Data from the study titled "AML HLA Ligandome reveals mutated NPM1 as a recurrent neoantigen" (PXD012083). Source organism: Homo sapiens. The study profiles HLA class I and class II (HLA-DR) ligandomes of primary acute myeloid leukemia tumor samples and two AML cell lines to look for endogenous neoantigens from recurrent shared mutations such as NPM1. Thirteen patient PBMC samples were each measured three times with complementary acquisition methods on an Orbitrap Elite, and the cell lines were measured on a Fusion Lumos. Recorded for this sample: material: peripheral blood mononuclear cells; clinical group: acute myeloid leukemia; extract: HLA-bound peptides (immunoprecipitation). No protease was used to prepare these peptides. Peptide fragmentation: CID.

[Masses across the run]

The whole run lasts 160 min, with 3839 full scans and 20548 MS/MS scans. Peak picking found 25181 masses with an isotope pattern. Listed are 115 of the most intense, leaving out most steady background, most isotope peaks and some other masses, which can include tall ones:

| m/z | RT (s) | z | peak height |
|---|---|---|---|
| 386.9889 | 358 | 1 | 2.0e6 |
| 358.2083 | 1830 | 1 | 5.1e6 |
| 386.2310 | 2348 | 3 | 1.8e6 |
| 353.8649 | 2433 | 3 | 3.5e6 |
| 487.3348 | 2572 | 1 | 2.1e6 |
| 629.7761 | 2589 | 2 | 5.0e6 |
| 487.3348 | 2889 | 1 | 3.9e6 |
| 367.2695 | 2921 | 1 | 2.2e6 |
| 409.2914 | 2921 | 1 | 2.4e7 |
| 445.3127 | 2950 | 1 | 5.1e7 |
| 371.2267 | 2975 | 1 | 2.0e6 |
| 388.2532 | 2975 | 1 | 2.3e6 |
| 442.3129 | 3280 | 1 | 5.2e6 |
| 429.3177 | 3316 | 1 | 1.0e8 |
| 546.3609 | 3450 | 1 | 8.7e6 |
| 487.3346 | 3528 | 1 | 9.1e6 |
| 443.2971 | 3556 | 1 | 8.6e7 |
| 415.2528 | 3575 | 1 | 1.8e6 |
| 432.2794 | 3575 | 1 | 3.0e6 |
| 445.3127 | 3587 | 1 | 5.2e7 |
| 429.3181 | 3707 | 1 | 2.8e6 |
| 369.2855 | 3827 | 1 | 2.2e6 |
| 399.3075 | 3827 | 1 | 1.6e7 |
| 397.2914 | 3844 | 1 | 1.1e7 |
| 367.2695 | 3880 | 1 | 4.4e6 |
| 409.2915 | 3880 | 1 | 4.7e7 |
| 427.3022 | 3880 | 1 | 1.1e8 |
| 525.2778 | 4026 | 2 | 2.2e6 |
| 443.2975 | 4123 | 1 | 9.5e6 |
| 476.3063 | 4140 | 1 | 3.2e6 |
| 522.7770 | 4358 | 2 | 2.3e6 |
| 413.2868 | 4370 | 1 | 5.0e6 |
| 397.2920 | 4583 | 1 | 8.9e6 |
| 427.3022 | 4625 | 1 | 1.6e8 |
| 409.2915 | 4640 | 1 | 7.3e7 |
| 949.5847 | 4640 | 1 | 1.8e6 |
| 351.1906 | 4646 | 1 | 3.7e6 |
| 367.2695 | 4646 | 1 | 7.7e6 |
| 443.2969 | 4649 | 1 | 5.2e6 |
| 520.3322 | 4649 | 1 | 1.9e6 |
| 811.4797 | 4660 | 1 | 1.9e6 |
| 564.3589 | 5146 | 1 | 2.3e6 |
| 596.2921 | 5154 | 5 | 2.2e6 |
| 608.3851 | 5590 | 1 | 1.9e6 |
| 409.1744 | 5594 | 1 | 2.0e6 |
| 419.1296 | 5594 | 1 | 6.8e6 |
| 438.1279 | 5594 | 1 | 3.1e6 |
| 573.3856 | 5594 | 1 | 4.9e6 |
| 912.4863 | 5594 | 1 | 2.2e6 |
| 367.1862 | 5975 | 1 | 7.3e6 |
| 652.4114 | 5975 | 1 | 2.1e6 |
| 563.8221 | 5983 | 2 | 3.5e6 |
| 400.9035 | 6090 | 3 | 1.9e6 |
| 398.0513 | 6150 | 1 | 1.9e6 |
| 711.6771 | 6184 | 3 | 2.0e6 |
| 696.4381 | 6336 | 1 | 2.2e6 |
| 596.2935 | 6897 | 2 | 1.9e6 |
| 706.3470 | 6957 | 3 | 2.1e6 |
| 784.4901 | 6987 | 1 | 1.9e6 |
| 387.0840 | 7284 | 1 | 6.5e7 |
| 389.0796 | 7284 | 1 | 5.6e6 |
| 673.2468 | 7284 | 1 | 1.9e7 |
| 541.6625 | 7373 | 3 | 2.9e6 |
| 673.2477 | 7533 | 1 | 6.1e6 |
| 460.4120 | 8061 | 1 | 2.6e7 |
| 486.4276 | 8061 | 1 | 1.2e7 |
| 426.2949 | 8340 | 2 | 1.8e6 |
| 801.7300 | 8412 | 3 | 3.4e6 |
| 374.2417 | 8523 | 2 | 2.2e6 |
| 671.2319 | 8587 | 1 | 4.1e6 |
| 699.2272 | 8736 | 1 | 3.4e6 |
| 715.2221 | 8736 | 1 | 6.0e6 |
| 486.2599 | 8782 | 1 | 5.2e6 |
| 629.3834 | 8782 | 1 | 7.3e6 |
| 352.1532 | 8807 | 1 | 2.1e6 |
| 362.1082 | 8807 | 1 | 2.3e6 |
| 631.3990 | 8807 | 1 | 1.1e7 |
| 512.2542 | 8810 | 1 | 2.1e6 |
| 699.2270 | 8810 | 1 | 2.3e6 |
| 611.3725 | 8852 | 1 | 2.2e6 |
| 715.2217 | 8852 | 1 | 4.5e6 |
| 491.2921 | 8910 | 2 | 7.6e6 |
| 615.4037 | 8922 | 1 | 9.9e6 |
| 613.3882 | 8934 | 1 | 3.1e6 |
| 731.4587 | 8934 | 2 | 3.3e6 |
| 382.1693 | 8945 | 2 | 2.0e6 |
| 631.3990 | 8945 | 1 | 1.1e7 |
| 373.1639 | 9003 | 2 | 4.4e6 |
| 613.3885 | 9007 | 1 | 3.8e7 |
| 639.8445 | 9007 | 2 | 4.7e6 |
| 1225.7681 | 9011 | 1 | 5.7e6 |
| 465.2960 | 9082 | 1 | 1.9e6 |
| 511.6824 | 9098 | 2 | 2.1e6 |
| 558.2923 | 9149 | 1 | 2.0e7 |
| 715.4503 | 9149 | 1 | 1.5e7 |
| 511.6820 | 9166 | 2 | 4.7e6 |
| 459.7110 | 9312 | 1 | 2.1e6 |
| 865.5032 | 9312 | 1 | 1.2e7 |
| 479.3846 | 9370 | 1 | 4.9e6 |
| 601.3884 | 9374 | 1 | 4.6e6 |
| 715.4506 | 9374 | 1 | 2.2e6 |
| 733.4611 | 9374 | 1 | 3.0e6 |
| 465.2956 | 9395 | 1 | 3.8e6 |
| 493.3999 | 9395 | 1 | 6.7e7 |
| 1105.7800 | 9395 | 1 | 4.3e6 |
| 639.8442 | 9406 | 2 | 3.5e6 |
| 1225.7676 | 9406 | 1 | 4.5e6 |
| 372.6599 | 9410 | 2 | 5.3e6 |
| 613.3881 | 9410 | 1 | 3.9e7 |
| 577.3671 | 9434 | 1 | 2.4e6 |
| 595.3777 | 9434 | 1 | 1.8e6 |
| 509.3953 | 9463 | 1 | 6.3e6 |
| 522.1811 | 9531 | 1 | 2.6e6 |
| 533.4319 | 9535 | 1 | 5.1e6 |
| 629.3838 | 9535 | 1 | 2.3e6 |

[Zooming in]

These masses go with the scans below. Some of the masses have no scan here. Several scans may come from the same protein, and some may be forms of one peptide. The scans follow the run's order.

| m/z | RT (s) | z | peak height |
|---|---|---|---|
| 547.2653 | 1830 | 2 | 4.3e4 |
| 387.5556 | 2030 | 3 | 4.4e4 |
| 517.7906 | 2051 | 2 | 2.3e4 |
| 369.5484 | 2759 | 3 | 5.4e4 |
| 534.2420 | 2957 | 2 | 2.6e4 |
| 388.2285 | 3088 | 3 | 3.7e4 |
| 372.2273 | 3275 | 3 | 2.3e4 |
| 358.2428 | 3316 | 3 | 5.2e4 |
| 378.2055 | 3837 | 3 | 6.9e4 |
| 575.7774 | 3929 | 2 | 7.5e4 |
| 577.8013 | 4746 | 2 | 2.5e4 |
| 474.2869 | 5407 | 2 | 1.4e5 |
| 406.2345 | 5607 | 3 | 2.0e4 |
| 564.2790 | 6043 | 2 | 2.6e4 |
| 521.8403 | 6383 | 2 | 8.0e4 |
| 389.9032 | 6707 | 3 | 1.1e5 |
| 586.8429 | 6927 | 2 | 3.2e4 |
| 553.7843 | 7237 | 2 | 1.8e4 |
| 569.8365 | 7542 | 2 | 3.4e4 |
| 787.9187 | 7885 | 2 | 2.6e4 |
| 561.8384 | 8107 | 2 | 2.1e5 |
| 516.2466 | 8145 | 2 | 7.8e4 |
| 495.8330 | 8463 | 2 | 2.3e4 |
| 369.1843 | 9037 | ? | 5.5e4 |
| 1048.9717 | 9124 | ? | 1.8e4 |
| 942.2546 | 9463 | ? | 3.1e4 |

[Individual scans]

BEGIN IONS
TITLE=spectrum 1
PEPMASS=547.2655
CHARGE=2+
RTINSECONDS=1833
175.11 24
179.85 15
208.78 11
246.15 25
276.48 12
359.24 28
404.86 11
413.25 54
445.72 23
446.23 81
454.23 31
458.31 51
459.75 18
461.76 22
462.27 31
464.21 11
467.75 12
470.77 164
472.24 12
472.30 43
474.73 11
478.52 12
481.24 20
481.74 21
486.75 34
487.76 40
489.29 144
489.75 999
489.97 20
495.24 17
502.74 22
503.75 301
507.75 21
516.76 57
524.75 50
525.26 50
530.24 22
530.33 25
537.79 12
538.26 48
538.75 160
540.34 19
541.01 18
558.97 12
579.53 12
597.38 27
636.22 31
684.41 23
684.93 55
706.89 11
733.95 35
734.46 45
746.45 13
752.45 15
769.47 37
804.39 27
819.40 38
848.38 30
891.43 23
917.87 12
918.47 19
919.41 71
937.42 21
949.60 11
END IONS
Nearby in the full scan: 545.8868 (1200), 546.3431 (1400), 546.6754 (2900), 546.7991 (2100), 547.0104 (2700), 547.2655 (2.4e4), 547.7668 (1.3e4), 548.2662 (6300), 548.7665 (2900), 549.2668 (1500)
Identified fragments: none made
Match: no peptide assigned

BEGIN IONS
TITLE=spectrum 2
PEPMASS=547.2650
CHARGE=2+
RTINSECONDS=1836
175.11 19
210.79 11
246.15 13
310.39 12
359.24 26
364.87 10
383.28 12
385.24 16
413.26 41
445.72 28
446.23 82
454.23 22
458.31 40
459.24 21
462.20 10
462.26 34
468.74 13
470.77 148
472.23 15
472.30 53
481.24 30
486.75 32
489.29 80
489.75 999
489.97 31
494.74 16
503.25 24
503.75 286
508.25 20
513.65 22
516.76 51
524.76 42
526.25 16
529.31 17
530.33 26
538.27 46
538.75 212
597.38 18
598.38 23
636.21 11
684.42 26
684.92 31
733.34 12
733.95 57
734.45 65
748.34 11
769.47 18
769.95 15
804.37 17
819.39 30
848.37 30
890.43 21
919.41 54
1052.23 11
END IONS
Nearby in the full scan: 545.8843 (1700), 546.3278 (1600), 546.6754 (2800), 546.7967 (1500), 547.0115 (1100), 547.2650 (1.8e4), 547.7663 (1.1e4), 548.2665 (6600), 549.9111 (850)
Identified fragments: none made
Match: none found

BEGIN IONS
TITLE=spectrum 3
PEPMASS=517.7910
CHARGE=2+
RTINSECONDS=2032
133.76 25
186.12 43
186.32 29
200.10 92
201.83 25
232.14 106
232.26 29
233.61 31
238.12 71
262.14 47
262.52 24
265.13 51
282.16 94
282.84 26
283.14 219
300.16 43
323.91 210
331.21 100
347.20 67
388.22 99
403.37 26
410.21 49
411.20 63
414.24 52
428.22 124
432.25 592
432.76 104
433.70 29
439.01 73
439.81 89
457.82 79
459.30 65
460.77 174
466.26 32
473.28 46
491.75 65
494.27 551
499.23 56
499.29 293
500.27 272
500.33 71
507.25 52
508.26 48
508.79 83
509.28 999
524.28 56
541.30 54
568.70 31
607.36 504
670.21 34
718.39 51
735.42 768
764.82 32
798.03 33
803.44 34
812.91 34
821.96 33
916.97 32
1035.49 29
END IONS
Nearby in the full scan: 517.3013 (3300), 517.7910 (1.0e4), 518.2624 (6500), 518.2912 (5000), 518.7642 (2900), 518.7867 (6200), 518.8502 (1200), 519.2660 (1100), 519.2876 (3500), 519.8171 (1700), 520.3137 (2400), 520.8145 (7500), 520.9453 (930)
Identified fragments: {"232.14": "y2", "331.21": "y3", "494.27": "y4", "607.36": "y5", "735.42": "y6", "432.25": "y7^2+", "460.77": "y8^2+", "300.16": "b3", "428.22": "b4", "541.30": "b5", "803.44": "b7", "718.39": "y6-17", "282.16": "b3-18", "283.14": "b3-17", "410.21": "b4-18", "411.20": "b4-17", "524.28": "b5-17", "508.79": "prec-18^2+", "509.28": "prec-17^2+"}
Match: NGKQIYVGR
ID confidence: almost certain
Competing matches: none close
From: Polyadenylate-binding protein 1 (PABPC1, P11940) (or a close relative)

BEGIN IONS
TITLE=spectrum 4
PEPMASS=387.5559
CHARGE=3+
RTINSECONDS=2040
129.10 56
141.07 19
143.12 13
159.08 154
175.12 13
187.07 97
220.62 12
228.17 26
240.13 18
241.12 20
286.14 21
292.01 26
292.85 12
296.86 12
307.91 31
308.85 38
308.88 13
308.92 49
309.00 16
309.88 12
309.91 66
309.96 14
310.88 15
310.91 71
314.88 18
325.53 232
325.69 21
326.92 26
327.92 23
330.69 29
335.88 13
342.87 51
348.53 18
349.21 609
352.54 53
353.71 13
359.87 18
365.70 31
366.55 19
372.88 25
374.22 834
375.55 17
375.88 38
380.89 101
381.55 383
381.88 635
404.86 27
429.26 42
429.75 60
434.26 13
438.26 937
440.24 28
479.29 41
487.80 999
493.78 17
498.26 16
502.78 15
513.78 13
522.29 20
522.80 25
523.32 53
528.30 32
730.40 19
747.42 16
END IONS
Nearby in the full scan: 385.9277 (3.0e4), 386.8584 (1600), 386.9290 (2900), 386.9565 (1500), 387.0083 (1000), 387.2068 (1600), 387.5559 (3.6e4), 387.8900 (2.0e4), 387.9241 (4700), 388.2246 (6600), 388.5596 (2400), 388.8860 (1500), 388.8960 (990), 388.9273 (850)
Identified fragments: {"175.12": "y1", "325.69": "y5^2+", "374.22": "y6^2+", "438.26": "y7^2+", "487.80": "y8^2+", "325.53": "y8^3+", "523.32": "y9^2+", "349.21": "y9^3+", "187.07": "b2", "286.14": "b3", "730.40": "y6-17", "365.70": "y6-17^2+", "429.75": "y7-17^2+", "479.29": "y8-17^2+", "159.08": "a2", "381.55": "prec-18^3+", "381.88": "prec-17^3+", "228.17": "int VK"}
Match: DAVKPGVRYR
ID confidence: almost certain
Competing matches: none close
From: Methionine aminopeptidase 1 (METAP1, P53582)

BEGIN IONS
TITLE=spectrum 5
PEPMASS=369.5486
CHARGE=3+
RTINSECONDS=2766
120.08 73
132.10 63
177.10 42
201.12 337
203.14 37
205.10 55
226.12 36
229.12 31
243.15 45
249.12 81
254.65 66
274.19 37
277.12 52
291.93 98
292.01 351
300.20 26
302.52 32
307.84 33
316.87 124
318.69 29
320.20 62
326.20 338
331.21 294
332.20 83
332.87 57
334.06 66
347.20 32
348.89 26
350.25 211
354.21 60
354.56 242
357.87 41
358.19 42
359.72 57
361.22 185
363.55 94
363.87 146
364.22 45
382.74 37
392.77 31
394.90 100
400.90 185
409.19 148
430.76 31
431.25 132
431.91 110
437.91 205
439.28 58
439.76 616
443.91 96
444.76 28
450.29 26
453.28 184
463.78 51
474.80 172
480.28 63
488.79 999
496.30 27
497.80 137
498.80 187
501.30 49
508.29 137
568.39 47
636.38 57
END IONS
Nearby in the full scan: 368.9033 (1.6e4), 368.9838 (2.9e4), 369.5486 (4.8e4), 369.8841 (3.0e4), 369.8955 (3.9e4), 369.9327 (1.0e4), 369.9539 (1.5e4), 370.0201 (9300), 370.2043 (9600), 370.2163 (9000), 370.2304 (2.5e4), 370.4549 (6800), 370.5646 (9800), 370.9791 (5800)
Identified fragments: {"274.19": "y2", "361.22": "y3", "508.29": "y4", "254.65": "y4^2+", "636.38": "y5", "318.69": "y5^2+", "382.74": "y6^2+", "439.76": "y7^2+", "496.30": "y8^2+", "331.21": "y8^3+", "229.12": "b2", "430.76": "y7-18^2+", "431.25": "y7-17^2+", "201.12": "a2", "363.55": "prec-18^3+", "363.87": "prec-17^3+", "120.08": "immonium F"}
Match: DINKKFSVR
ID confidence: almost certain
Competing matches: none close
From: Vacuolar protein sorting-associated protein 26B (VPS26B, Q4G0F5)

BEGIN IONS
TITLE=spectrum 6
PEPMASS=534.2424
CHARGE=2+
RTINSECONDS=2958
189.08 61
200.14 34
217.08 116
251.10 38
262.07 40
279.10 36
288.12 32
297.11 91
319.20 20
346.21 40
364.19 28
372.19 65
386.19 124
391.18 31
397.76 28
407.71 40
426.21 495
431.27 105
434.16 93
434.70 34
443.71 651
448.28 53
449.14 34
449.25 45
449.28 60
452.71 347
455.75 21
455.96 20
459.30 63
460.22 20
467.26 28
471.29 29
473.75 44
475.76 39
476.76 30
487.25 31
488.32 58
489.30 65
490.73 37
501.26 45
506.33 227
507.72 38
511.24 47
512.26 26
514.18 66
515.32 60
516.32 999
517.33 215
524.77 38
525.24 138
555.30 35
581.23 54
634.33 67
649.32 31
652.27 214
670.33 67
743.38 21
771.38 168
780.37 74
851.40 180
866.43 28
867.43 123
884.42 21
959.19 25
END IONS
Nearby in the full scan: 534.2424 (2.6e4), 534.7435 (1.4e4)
Identified fragments: {"297.11": "y2", "434.16": "y3", "581.23": "y4", "652.27": "y5", "780.37": "y6", "851.40": "y7", "426.21": "y7^2+", "490.73": "y8^2+", "217.08": "b2", "288.12": "b3", "487.25": "b5", "771.38": "b7", "386.19": "b7^2+", "443.71": "b8^2+", "279.10": "y2-18", "434.70": "b8-18^2+"}
Match: SEAKAFHDY
ID confidence: almost certain
Competing matches: none close
From: Single-stranded DNA-binding protein 2 (SSBP2, P81877) (or a close relative)

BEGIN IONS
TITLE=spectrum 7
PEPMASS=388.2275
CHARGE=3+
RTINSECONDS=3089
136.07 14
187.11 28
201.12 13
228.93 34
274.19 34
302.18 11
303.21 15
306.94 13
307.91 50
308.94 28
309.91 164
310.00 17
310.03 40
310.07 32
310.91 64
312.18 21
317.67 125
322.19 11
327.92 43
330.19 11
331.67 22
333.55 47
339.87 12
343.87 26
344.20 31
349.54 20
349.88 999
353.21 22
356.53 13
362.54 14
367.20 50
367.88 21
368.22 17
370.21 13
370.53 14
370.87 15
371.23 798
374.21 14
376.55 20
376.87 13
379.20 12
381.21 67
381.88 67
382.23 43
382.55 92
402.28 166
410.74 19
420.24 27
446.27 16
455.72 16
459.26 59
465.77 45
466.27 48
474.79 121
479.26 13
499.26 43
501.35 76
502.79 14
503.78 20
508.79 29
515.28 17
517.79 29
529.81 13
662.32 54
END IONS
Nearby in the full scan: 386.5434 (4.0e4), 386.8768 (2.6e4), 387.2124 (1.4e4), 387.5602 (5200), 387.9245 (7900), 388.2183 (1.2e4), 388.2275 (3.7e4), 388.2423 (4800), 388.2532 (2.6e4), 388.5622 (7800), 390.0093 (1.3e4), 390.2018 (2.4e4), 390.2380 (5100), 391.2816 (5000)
Identified fragments: {"303.21": "y2", "402.28": "y3", "501.35": "y4", "474.79": "y7^2+", "499.26": "b4", "662.32": "b5", "331.67": "b5^2+", "508.79": "b8^2+", "466.27": "y7-17^2+", "187.11": "a2", "382.23": "prec-18^3+", "382.55": "prec-17^3+"}
Match: DVRQYVVRK
ID confidence: almost certain
Competing matches: none close
From: Small ribosomal subunit protein eS6 (RPS6, P62753)

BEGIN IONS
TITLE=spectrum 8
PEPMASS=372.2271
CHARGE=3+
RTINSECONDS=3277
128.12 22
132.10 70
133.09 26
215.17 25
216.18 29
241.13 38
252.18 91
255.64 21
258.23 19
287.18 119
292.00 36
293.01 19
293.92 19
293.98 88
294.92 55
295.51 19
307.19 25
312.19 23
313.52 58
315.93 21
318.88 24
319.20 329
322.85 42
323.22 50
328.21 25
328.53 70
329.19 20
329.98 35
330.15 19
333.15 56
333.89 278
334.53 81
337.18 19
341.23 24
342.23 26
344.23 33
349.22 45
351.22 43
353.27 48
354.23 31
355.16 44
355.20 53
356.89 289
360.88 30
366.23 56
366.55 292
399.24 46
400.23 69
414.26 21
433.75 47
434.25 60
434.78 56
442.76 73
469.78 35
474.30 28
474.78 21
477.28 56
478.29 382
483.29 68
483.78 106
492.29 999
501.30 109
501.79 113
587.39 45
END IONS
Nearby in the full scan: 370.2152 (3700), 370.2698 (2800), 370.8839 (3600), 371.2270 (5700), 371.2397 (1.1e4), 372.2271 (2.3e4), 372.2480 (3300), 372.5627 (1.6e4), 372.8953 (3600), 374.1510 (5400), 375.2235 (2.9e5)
Identified fragments: {"132.10": "y1", "474.30": "y4", "587.39": "y5", "333.89": "y8^3+", "400.23": "b3", "399.24": "b6^2+", "442.76": "b7^2+", "492.29": "b8^2+", "349.22": "y6-18^2+", "255.64": "b4-18^2+", "433.75": "b7-18^2+", "483.29": "b8-18^2+", "483.78": "b8-17^2+", "366.23": "prec-18^3+", "366.55": "prec-17^3+"}
Match: DRKQLRSVL
ID confidence: almost certain
Competing matches: none close
From: General transcription factor IIE subunit 1 (GTF2E1, P29083)

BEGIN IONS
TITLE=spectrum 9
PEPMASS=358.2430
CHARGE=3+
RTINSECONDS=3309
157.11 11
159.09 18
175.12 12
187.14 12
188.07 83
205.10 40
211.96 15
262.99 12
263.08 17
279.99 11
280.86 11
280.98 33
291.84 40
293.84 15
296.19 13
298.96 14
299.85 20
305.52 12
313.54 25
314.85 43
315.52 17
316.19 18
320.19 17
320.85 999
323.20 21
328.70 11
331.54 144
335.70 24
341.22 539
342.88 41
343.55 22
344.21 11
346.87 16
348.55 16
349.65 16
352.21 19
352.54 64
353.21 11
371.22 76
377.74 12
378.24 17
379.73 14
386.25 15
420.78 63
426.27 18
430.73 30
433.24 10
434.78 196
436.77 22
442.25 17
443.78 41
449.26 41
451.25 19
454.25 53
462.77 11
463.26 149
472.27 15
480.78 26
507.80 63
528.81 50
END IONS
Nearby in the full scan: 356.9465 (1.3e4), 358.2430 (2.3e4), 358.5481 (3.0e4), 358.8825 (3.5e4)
Identified fragments: none made
Match: no peptide assigned

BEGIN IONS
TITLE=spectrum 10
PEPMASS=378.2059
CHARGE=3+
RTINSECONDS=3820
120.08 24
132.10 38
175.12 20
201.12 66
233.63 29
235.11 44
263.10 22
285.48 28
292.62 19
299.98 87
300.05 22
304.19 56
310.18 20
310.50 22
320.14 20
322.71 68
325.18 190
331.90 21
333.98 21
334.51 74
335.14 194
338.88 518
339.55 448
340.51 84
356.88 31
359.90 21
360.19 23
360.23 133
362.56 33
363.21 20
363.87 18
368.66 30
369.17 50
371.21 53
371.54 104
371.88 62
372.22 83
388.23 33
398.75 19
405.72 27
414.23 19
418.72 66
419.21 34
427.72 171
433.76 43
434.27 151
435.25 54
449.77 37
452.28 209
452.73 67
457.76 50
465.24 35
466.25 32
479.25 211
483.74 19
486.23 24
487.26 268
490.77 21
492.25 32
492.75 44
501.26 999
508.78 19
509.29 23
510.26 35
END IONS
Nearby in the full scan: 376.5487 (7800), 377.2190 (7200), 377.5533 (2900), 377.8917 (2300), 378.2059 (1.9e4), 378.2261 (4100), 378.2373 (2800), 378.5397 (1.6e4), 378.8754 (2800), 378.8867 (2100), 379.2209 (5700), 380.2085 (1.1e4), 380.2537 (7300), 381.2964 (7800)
Identified fragments: none made
Match: not identified

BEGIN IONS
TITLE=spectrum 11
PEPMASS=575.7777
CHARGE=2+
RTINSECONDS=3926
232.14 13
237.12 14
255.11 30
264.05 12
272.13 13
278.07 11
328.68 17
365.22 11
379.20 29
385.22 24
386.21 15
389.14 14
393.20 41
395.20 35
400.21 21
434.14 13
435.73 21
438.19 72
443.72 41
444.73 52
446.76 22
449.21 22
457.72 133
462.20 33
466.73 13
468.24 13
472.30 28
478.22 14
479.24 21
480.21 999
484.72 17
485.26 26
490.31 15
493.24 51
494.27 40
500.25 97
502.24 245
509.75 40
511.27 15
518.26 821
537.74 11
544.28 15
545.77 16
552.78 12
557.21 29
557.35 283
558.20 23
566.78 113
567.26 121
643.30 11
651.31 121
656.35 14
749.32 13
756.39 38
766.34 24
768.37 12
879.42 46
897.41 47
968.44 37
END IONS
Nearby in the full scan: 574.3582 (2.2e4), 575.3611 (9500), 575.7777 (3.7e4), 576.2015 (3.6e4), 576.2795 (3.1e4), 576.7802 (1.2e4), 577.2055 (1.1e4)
Identified fragments: {"237.12": "y2", "651.31": "y5", "766.34": "y6", "879.42": "y7", "518.26": "y8^2+", "272.13": "b2", "385.22": "b3", "500.25": "b4", "656.35": "b5", "328.68": "b5^2+", "393.20": "b6^2+", "457.72": "b7^2+", "493.24": "b8^2+", "749.32": "y6-17", "509.75": "y8-17^2+", "255.11": "b2-17", "768.37": "b6-17", "897.41": "b7-17", "449.21": "b7-17^2+", "968.44": "b8-17", "484.72": "b8-17^2+", "567.26": "prec-17^2+"}
Match: DRLDREEAF
ID confidence: almost certain
Competing matches: none close
From: E3 ubiquitin-protein ligase RLIM (RLIM, Q9NVW2)

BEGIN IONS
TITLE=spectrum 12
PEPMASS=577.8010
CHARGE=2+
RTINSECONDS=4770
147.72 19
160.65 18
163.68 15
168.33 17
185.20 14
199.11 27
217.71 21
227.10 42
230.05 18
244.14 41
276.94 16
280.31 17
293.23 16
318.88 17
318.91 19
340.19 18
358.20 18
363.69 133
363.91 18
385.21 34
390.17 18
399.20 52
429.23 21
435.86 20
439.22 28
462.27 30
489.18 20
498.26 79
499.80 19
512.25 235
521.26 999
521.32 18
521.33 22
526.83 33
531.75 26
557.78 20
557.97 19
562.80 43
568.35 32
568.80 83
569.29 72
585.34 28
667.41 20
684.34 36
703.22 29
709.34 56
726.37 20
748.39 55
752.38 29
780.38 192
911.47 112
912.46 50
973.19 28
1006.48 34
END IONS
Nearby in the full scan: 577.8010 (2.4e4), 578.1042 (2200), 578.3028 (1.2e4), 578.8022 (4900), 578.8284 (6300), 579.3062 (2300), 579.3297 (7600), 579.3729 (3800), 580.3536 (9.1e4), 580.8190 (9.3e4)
Identified fragments: {"358.20": "y3", "429.23": "y4", "585.34": "y5", "748.39": "y6", "911.47": "y7", "244.14": "b2", "726.37": "b5", "363.69": "b5^2+", "399.20": "b6^2+", "512.25": "b8^2+", "340.19": "y3-18", "390.17": "b3-17", "709.34": "b5-17", "780.38": "b6-17", "439.22": "b7-17^2+", "1006.48": "b8-17", "568.80": "prec-18^2+", "569.29": "prec-17^2+"}
Match: SRYYRAPEI
ID confidence: more likely than not
Competing matches: SRYYRAPEL - less likely
These differ only by I and L, which have the same mass.
From: Homeodomain-interacting protein kinase 1 (HIPK1, Q86Z02) (or a close relative)

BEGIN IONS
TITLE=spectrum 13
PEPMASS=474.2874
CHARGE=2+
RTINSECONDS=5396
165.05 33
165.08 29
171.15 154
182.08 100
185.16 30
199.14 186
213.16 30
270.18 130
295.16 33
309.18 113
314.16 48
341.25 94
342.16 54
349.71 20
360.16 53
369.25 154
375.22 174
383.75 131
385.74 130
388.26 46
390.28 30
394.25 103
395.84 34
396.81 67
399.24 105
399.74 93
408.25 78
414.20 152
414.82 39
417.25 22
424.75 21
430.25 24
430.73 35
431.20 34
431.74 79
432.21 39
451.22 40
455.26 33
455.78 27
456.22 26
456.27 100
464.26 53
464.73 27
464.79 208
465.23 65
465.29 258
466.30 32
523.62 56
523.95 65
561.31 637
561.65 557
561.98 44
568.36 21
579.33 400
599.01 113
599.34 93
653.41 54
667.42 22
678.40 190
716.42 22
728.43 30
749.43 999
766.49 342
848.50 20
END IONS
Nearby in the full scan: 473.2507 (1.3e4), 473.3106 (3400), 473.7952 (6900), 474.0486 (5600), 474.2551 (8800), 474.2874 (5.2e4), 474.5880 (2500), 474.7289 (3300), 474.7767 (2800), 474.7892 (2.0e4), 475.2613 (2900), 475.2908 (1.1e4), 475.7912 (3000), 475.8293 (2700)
Identified fragments: {"182.08": "y1", "295.16": "y2", "579.33": "y5", "678.40": "y6", "749.43": "y7", "375.22": "y7^2+", "848.50": "y8", "424.75": "y8^2+", "199.14": "b2", "270.18": "b3", "369.25": "b4", "653.41": "b7", "766.49": "b8", "383.75": "b8^2+", "171.15": "a2", "341.25": "a4", "465.29": "prec-18^2+"}
Match: VVAVGRALY
ID confidence: almost certain
Competing matches: none close
From: DNA damage-binding protein 1 (DDB1, Q16531)

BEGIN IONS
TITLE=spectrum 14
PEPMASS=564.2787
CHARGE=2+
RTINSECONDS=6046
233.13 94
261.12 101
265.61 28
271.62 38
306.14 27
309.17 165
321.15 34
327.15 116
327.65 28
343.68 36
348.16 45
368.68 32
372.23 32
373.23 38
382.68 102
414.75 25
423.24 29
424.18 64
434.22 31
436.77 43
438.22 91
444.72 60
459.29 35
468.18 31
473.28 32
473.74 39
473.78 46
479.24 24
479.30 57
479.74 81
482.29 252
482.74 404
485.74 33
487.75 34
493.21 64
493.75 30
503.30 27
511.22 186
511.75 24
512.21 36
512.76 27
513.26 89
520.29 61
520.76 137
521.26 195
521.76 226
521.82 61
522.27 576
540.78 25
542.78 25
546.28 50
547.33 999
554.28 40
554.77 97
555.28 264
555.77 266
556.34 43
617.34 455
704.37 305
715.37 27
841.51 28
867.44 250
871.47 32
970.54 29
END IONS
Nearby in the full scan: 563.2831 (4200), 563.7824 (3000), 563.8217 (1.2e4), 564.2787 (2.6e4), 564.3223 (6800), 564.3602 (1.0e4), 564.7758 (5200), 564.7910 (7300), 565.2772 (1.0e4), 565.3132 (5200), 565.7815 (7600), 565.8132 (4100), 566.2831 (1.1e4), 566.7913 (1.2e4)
Identified fragments: {"423.24": "y3", "520.29": "y4", "617.34": "y5", "309.17": "y5^2+", "704.37": "y6", "867.44": "y7", "434.22": "y7^2+", "482.74": "y8^2+", "261.12": "b2", "424.18": "b3", "511.22": "b4", "343.68": "y6-18^2+", "473.74": "y8-18^2+", "493.21": "b4-18", "233.13": "a2", "555.28": "prec-18^2+", "555.77": "prec-17^2+", "348.16": "int PYS"}
Match: YPYSPPTFR
ID confidence: almost certain
Competing matches: none close
From: Ubiquitin-conjugating enzyme E2 R2 (UBE2R2, Q712K3)

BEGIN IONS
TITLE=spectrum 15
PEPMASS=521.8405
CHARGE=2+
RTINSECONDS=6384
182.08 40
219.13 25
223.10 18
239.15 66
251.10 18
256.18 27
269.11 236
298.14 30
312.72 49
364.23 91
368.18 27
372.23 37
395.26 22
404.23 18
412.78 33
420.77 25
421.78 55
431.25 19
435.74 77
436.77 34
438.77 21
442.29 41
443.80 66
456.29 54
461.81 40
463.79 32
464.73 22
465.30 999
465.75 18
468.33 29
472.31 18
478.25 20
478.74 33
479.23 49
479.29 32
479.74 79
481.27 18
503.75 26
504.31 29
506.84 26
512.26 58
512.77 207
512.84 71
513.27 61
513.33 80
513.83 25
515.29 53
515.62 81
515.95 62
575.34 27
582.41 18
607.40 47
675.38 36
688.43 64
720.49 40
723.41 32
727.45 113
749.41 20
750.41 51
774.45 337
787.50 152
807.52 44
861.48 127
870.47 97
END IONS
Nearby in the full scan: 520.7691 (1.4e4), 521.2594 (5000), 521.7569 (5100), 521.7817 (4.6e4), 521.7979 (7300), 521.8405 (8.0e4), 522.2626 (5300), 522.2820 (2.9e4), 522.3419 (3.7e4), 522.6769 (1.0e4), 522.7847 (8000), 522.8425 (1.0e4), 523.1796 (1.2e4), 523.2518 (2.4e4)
Identified fragments: {"219.13": "y2", "688.43": "y6", "787.50": "y7", "472.31": "y8^2+", "256.18": "b2", "468.33": "b4", "312.72": "b5^2+", "412.78": "b7^2+", "456.29": "b8^2+", "463.79": "y8-17^2+", "239.15": "b2-17", "607.40": "b5-17", "720.49": "b6-17", "807.52": "b7-17", "513.33": "prec-17^2+"}
Match: VRVIRLSSL
ID confidence: almost certain
Competing matches: none close
From: C2 domain-containing protein 5 (C2CD5, Q86YS7)
Likely interfering peptide: ATFNKLVSY, 2+, precursor 521.78. Ions: y2 269.11, y3 368.18, y4 481.27, b6 675.38, y6 723.41, b7 774.45, b8 861.48, y7 870.47

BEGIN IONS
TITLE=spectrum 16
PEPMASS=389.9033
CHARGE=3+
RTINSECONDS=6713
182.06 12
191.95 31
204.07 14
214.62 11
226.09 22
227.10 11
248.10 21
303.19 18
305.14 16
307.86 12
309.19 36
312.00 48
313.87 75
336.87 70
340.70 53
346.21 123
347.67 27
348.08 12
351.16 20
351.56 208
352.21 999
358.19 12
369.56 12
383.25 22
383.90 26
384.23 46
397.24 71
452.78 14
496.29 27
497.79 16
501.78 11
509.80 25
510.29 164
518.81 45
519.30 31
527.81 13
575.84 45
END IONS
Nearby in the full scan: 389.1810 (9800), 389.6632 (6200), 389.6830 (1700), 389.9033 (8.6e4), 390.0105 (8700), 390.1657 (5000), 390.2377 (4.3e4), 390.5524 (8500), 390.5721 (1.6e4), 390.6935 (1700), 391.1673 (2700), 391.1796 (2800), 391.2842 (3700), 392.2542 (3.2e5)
Identified fragments: {"358.19": "y3", "351.56": "y8^3+", "214.62": "b3^2+", "518.81": "b8^2+", "340.70": "b5-17^2+", "397.24": "b6-17^2+", "509.80": "b8-18^2+", "510.29": "b8-17^2+", "383.90": "prec-18^3+", "384.23": "prec-17^3+"}
Match: DRRLRIPEL
ID confidence: highly likely
Competing matches: none close
From: Piezo-type mechanosensitive ion channel component 1 (PIEZO1, Q92508)

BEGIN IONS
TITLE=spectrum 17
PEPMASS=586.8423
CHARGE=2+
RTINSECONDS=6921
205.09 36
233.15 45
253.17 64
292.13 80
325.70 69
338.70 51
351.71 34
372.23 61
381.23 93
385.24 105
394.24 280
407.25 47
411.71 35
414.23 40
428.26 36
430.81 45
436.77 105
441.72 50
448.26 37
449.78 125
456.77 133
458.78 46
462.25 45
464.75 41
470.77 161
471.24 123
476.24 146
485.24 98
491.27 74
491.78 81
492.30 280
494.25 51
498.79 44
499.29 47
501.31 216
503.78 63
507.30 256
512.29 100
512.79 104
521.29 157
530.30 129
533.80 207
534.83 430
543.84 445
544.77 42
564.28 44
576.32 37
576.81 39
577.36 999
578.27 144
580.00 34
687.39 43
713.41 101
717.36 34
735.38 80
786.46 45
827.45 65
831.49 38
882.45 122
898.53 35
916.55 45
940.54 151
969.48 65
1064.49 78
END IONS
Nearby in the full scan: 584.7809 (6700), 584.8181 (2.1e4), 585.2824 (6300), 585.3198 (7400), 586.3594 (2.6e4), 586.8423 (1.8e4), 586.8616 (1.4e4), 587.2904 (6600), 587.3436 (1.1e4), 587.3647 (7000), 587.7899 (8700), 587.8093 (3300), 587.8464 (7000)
Identified fragments: {"233.15": "y2", "530.30": "y8^2+", "713.41": "b5", "827.45": "b6", "414.23": "b6^2+", "940.54": "b7", "470.77": "b7^2+", "521.29": "b8^2+", "253.17": "b2-17", "462.25": "b7-17^2+", "512.29": "b8-18^2+", "512.79": "b8-17^2+"}
Match: IRWEKNITL
ID confidence: highly likely
Competing matches: none close
From: Single-stranded DNA-binding protein 2 (SSBP2, P81877) (or a close relative)

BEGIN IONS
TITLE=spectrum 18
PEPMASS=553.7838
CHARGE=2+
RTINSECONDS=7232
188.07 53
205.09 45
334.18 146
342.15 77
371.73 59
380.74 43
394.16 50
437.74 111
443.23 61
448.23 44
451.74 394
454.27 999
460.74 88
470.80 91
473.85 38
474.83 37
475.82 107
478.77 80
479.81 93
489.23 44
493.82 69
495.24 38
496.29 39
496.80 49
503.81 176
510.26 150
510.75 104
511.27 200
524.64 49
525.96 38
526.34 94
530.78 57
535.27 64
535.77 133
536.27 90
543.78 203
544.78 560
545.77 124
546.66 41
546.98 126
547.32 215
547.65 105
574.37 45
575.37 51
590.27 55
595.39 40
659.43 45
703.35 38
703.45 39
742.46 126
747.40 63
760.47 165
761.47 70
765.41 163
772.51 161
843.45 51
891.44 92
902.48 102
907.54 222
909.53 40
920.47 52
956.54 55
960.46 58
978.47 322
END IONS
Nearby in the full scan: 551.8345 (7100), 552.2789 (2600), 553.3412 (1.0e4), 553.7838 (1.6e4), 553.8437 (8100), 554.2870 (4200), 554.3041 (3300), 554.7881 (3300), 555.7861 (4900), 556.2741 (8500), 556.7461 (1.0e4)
Identified fragments: {"205.09": "y1", "342.15": "y2", "489.23": "y3", "590.27": "y4", "703.35": "y5", "891.44": "y7", "978.47": "y8", "765.41": "b7", "902.48": "b8", "451.74": "b8^2+", "960.46": "y8-18", "747.40": "b7-18", "443.23": "b8-17^2+", "544.78": "prec-18^2+"}
Match: KSTSLTFHW
ID confidence: almost certain
Competing matches: none close
From: Sentrin-specific protease 3 (SENP3, Q9H4L4)

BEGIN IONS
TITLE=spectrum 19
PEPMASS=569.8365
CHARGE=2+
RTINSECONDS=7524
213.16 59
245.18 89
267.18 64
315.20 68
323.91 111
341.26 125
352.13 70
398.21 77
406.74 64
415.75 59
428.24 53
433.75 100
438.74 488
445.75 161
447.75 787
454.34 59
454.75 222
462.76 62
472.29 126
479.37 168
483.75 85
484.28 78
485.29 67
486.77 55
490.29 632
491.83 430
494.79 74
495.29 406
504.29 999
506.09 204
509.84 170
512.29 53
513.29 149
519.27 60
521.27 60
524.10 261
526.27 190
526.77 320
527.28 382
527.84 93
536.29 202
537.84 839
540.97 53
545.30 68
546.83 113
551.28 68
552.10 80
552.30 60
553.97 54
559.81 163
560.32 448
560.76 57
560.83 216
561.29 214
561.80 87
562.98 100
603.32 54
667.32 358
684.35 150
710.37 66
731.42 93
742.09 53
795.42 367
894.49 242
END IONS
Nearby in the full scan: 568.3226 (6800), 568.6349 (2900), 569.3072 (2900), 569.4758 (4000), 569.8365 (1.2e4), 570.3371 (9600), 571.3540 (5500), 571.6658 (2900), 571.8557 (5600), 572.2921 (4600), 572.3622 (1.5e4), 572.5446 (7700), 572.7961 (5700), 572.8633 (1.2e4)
Identified fragments: {"245.18": "y2", "667.32": "b5", "795.42": "b6", "398.21": "b6^2+", "894.49": "b7", "447.75": "b7^2+", "504.29": "b8^2+", "454.34": "y4-18", "731.42": "b6-64", "438.74": "b7-18^2+", "495.29": "b8-18^2+", "537.84": "prec-64^2+", "560.83": "prec-18^2+", "341.26": "int LKV"}
Match: M(+15.99)RYSLKVLL
ID confidence: highly likely
Competing matches: none close
From: Carnitine O-palmitoyltransferase 1, liver isoform (CPT1A, P50416)

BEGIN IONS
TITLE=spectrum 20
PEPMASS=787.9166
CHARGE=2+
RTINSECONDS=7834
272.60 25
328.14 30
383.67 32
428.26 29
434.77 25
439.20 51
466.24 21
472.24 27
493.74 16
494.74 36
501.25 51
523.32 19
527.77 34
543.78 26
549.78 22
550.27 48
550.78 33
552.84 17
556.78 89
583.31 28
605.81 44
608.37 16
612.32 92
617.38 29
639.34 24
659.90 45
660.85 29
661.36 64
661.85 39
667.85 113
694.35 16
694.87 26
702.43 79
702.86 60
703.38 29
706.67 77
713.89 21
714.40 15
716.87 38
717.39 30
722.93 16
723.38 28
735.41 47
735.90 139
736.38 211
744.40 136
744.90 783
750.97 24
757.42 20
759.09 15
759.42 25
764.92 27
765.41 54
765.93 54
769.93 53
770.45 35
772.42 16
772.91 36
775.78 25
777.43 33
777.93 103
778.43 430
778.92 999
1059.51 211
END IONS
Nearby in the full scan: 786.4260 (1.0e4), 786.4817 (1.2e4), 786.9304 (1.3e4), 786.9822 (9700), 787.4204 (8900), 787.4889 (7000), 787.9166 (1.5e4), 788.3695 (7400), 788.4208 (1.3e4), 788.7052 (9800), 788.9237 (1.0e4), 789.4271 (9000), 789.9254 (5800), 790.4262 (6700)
Identified fragments: none made
Match: no peptide assigned

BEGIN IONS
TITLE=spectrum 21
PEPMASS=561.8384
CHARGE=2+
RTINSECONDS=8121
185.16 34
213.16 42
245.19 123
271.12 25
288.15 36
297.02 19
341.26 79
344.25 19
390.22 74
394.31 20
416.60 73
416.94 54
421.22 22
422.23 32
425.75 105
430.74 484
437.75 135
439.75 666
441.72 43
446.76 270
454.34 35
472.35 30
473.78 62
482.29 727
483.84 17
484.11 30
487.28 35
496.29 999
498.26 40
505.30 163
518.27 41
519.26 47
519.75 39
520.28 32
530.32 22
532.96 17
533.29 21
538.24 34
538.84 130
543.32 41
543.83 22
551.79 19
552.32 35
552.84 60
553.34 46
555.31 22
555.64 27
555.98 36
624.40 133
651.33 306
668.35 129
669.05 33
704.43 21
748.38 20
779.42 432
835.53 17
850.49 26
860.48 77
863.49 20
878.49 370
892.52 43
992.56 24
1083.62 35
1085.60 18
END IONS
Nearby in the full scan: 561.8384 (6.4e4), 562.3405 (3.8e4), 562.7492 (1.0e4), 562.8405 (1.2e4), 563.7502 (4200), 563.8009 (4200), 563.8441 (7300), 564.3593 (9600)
Relative to scan 19, this peptide measures about 16.00 Da lighter. Shared peaks include scan 19's y2. Moved by the same mass, divided by the ion's charge: scan 19's b5 to 651.33, b6 to 779.42, b6^2+ to 390.22, b7 to 878.49, b7^2+ to 439.75.
Identified fragments: {"245.19": "y2", "344.25": "y3", "472.35": "y4", "835.53": "y7", "288.15": "b2", "538.24": "b4", "651.33": "b5", "779.42": "b6", "390.22": "b6^2+", "878.49": "b7", "439.75": "b7^2+", "496.29": "b8^2+", "454.34": "y4-18", "271.12": "b2-17", "860.48": "b7-18", "430.74": "b7-18^2+", "487.28": "b8-18^2+", "213.16": "int VL", "341.26": "int LKV"}
Match: MRYSLKVLL
ID confidence: almost certain
Competing matches: none close
From: Carnitine O-palmitoyltransferase 1, liver isoform (CPT1A, P50416)

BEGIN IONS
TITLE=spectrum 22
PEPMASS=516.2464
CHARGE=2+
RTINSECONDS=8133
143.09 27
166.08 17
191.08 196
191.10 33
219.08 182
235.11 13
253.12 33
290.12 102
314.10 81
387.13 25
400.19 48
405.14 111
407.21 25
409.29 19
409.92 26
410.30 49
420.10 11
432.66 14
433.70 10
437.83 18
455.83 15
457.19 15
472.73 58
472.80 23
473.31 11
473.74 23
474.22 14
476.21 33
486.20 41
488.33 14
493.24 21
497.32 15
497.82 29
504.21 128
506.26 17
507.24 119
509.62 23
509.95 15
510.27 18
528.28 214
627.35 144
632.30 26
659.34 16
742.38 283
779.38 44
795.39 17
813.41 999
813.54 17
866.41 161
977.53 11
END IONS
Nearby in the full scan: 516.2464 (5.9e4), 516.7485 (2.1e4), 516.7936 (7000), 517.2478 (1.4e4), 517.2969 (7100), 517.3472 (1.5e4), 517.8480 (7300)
Identified fragments: {"253.12": "y2", "400.19": "y3", "528.28": "y4", "627.35": "y5", "742.38": "y6", "813.41": "y7", "407.21": "y7^2+", "472.73": "y8^2+", "219.08": "b2", "290.12": "b3", "405.14": "b4", "504.21": "b5", "632.30": "b6", "779.38": "b7", "866.41": "b8", "235.11": "y2-18", "510.27": "y4-18", "387.13": "b4-18", "486.20": "b5-18", "476.21": "a5", "507.24": "prec-18^2+"}
Match: SMADVKFSF
ID confidence: almost certain
Competing matches: none close
From: Scaffold protein ILK (ILK, Q13418)

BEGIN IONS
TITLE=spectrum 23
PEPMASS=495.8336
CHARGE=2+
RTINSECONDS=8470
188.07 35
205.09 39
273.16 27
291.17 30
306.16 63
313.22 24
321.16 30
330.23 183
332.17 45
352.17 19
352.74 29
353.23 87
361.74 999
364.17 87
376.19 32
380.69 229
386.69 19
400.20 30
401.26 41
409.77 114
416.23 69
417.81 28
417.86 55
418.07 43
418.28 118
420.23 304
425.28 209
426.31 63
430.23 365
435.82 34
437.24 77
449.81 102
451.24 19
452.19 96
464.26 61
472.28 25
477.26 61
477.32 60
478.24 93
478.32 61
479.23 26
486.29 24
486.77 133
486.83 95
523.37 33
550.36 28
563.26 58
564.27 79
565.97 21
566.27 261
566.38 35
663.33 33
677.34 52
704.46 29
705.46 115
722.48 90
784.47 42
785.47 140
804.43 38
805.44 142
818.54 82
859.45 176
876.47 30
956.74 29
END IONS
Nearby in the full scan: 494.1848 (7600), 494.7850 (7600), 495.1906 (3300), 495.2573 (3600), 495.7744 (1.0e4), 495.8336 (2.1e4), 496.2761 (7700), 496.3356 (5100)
Identified fragments: none made
Match: not identified

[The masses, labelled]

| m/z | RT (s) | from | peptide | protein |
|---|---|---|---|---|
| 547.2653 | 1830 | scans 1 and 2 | unassigned | - |
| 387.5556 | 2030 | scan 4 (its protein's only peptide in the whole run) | DAVKPGVRYR | METAP1 (rests on one peptide) |
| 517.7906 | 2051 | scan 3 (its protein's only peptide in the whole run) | NGKQIYVGR | PABPC1 (or a close relative) (rests on one peptide) |
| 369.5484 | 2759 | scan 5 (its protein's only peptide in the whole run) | DINKKFSVR | VPS26B (rests on one peptide) |
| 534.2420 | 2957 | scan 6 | SEAKAFHDY | SSBP2 (or a close relative) |
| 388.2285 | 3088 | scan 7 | DVRQYVVRK | RPS6 |
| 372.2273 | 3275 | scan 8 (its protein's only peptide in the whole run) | DRKQLRSVL | GTF2E1 (rests on one peptide) |
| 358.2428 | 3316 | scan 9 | unassigned | - |
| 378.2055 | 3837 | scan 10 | unassigned | - |
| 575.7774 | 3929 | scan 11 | DRLDREEAF | RLIM |
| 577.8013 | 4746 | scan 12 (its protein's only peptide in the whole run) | SRYYRAPEI (I or L uncertain) | HIPK1 (or a close relative) (rests on one peptide) |
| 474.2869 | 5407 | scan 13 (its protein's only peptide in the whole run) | VVAVGRALY | DDB1 (rests on one peptide) |
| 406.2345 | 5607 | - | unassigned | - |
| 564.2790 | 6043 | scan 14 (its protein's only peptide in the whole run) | YPYSPPTFR | UBE2R2 (rests on one peptide) |
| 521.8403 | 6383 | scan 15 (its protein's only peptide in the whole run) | VRVIRLSSL | C2CD5 (rests on one peptide) |
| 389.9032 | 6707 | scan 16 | DRRLRIPEL | PIEZO1 |
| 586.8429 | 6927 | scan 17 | IRWEKNITL | SSBP2 (or a close relative) |
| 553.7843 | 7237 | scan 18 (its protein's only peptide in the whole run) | KSTSLTFHW | SENP3 (rests on one peptide) |
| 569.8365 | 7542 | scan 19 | M(+15.99)RYSLKVLL | CPT1A |
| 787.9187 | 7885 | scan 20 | unassigned | - |
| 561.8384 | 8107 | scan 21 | MRYSLKVLL | CPT1A |
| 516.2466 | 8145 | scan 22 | SMADVKFSF | ILK |
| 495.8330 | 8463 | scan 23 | unassigned | - |
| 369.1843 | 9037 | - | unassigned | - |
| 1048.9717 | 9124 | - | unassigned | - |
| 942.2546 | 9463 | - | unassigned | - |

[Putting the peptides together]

- Scans 6 and 17: 2 peptides of Single-stranded DNA-binding protein 2 (SSBP2, P81877). These scans cover residues 46-54 and 86-94 of its 361 residues. Each could also come from a close relative.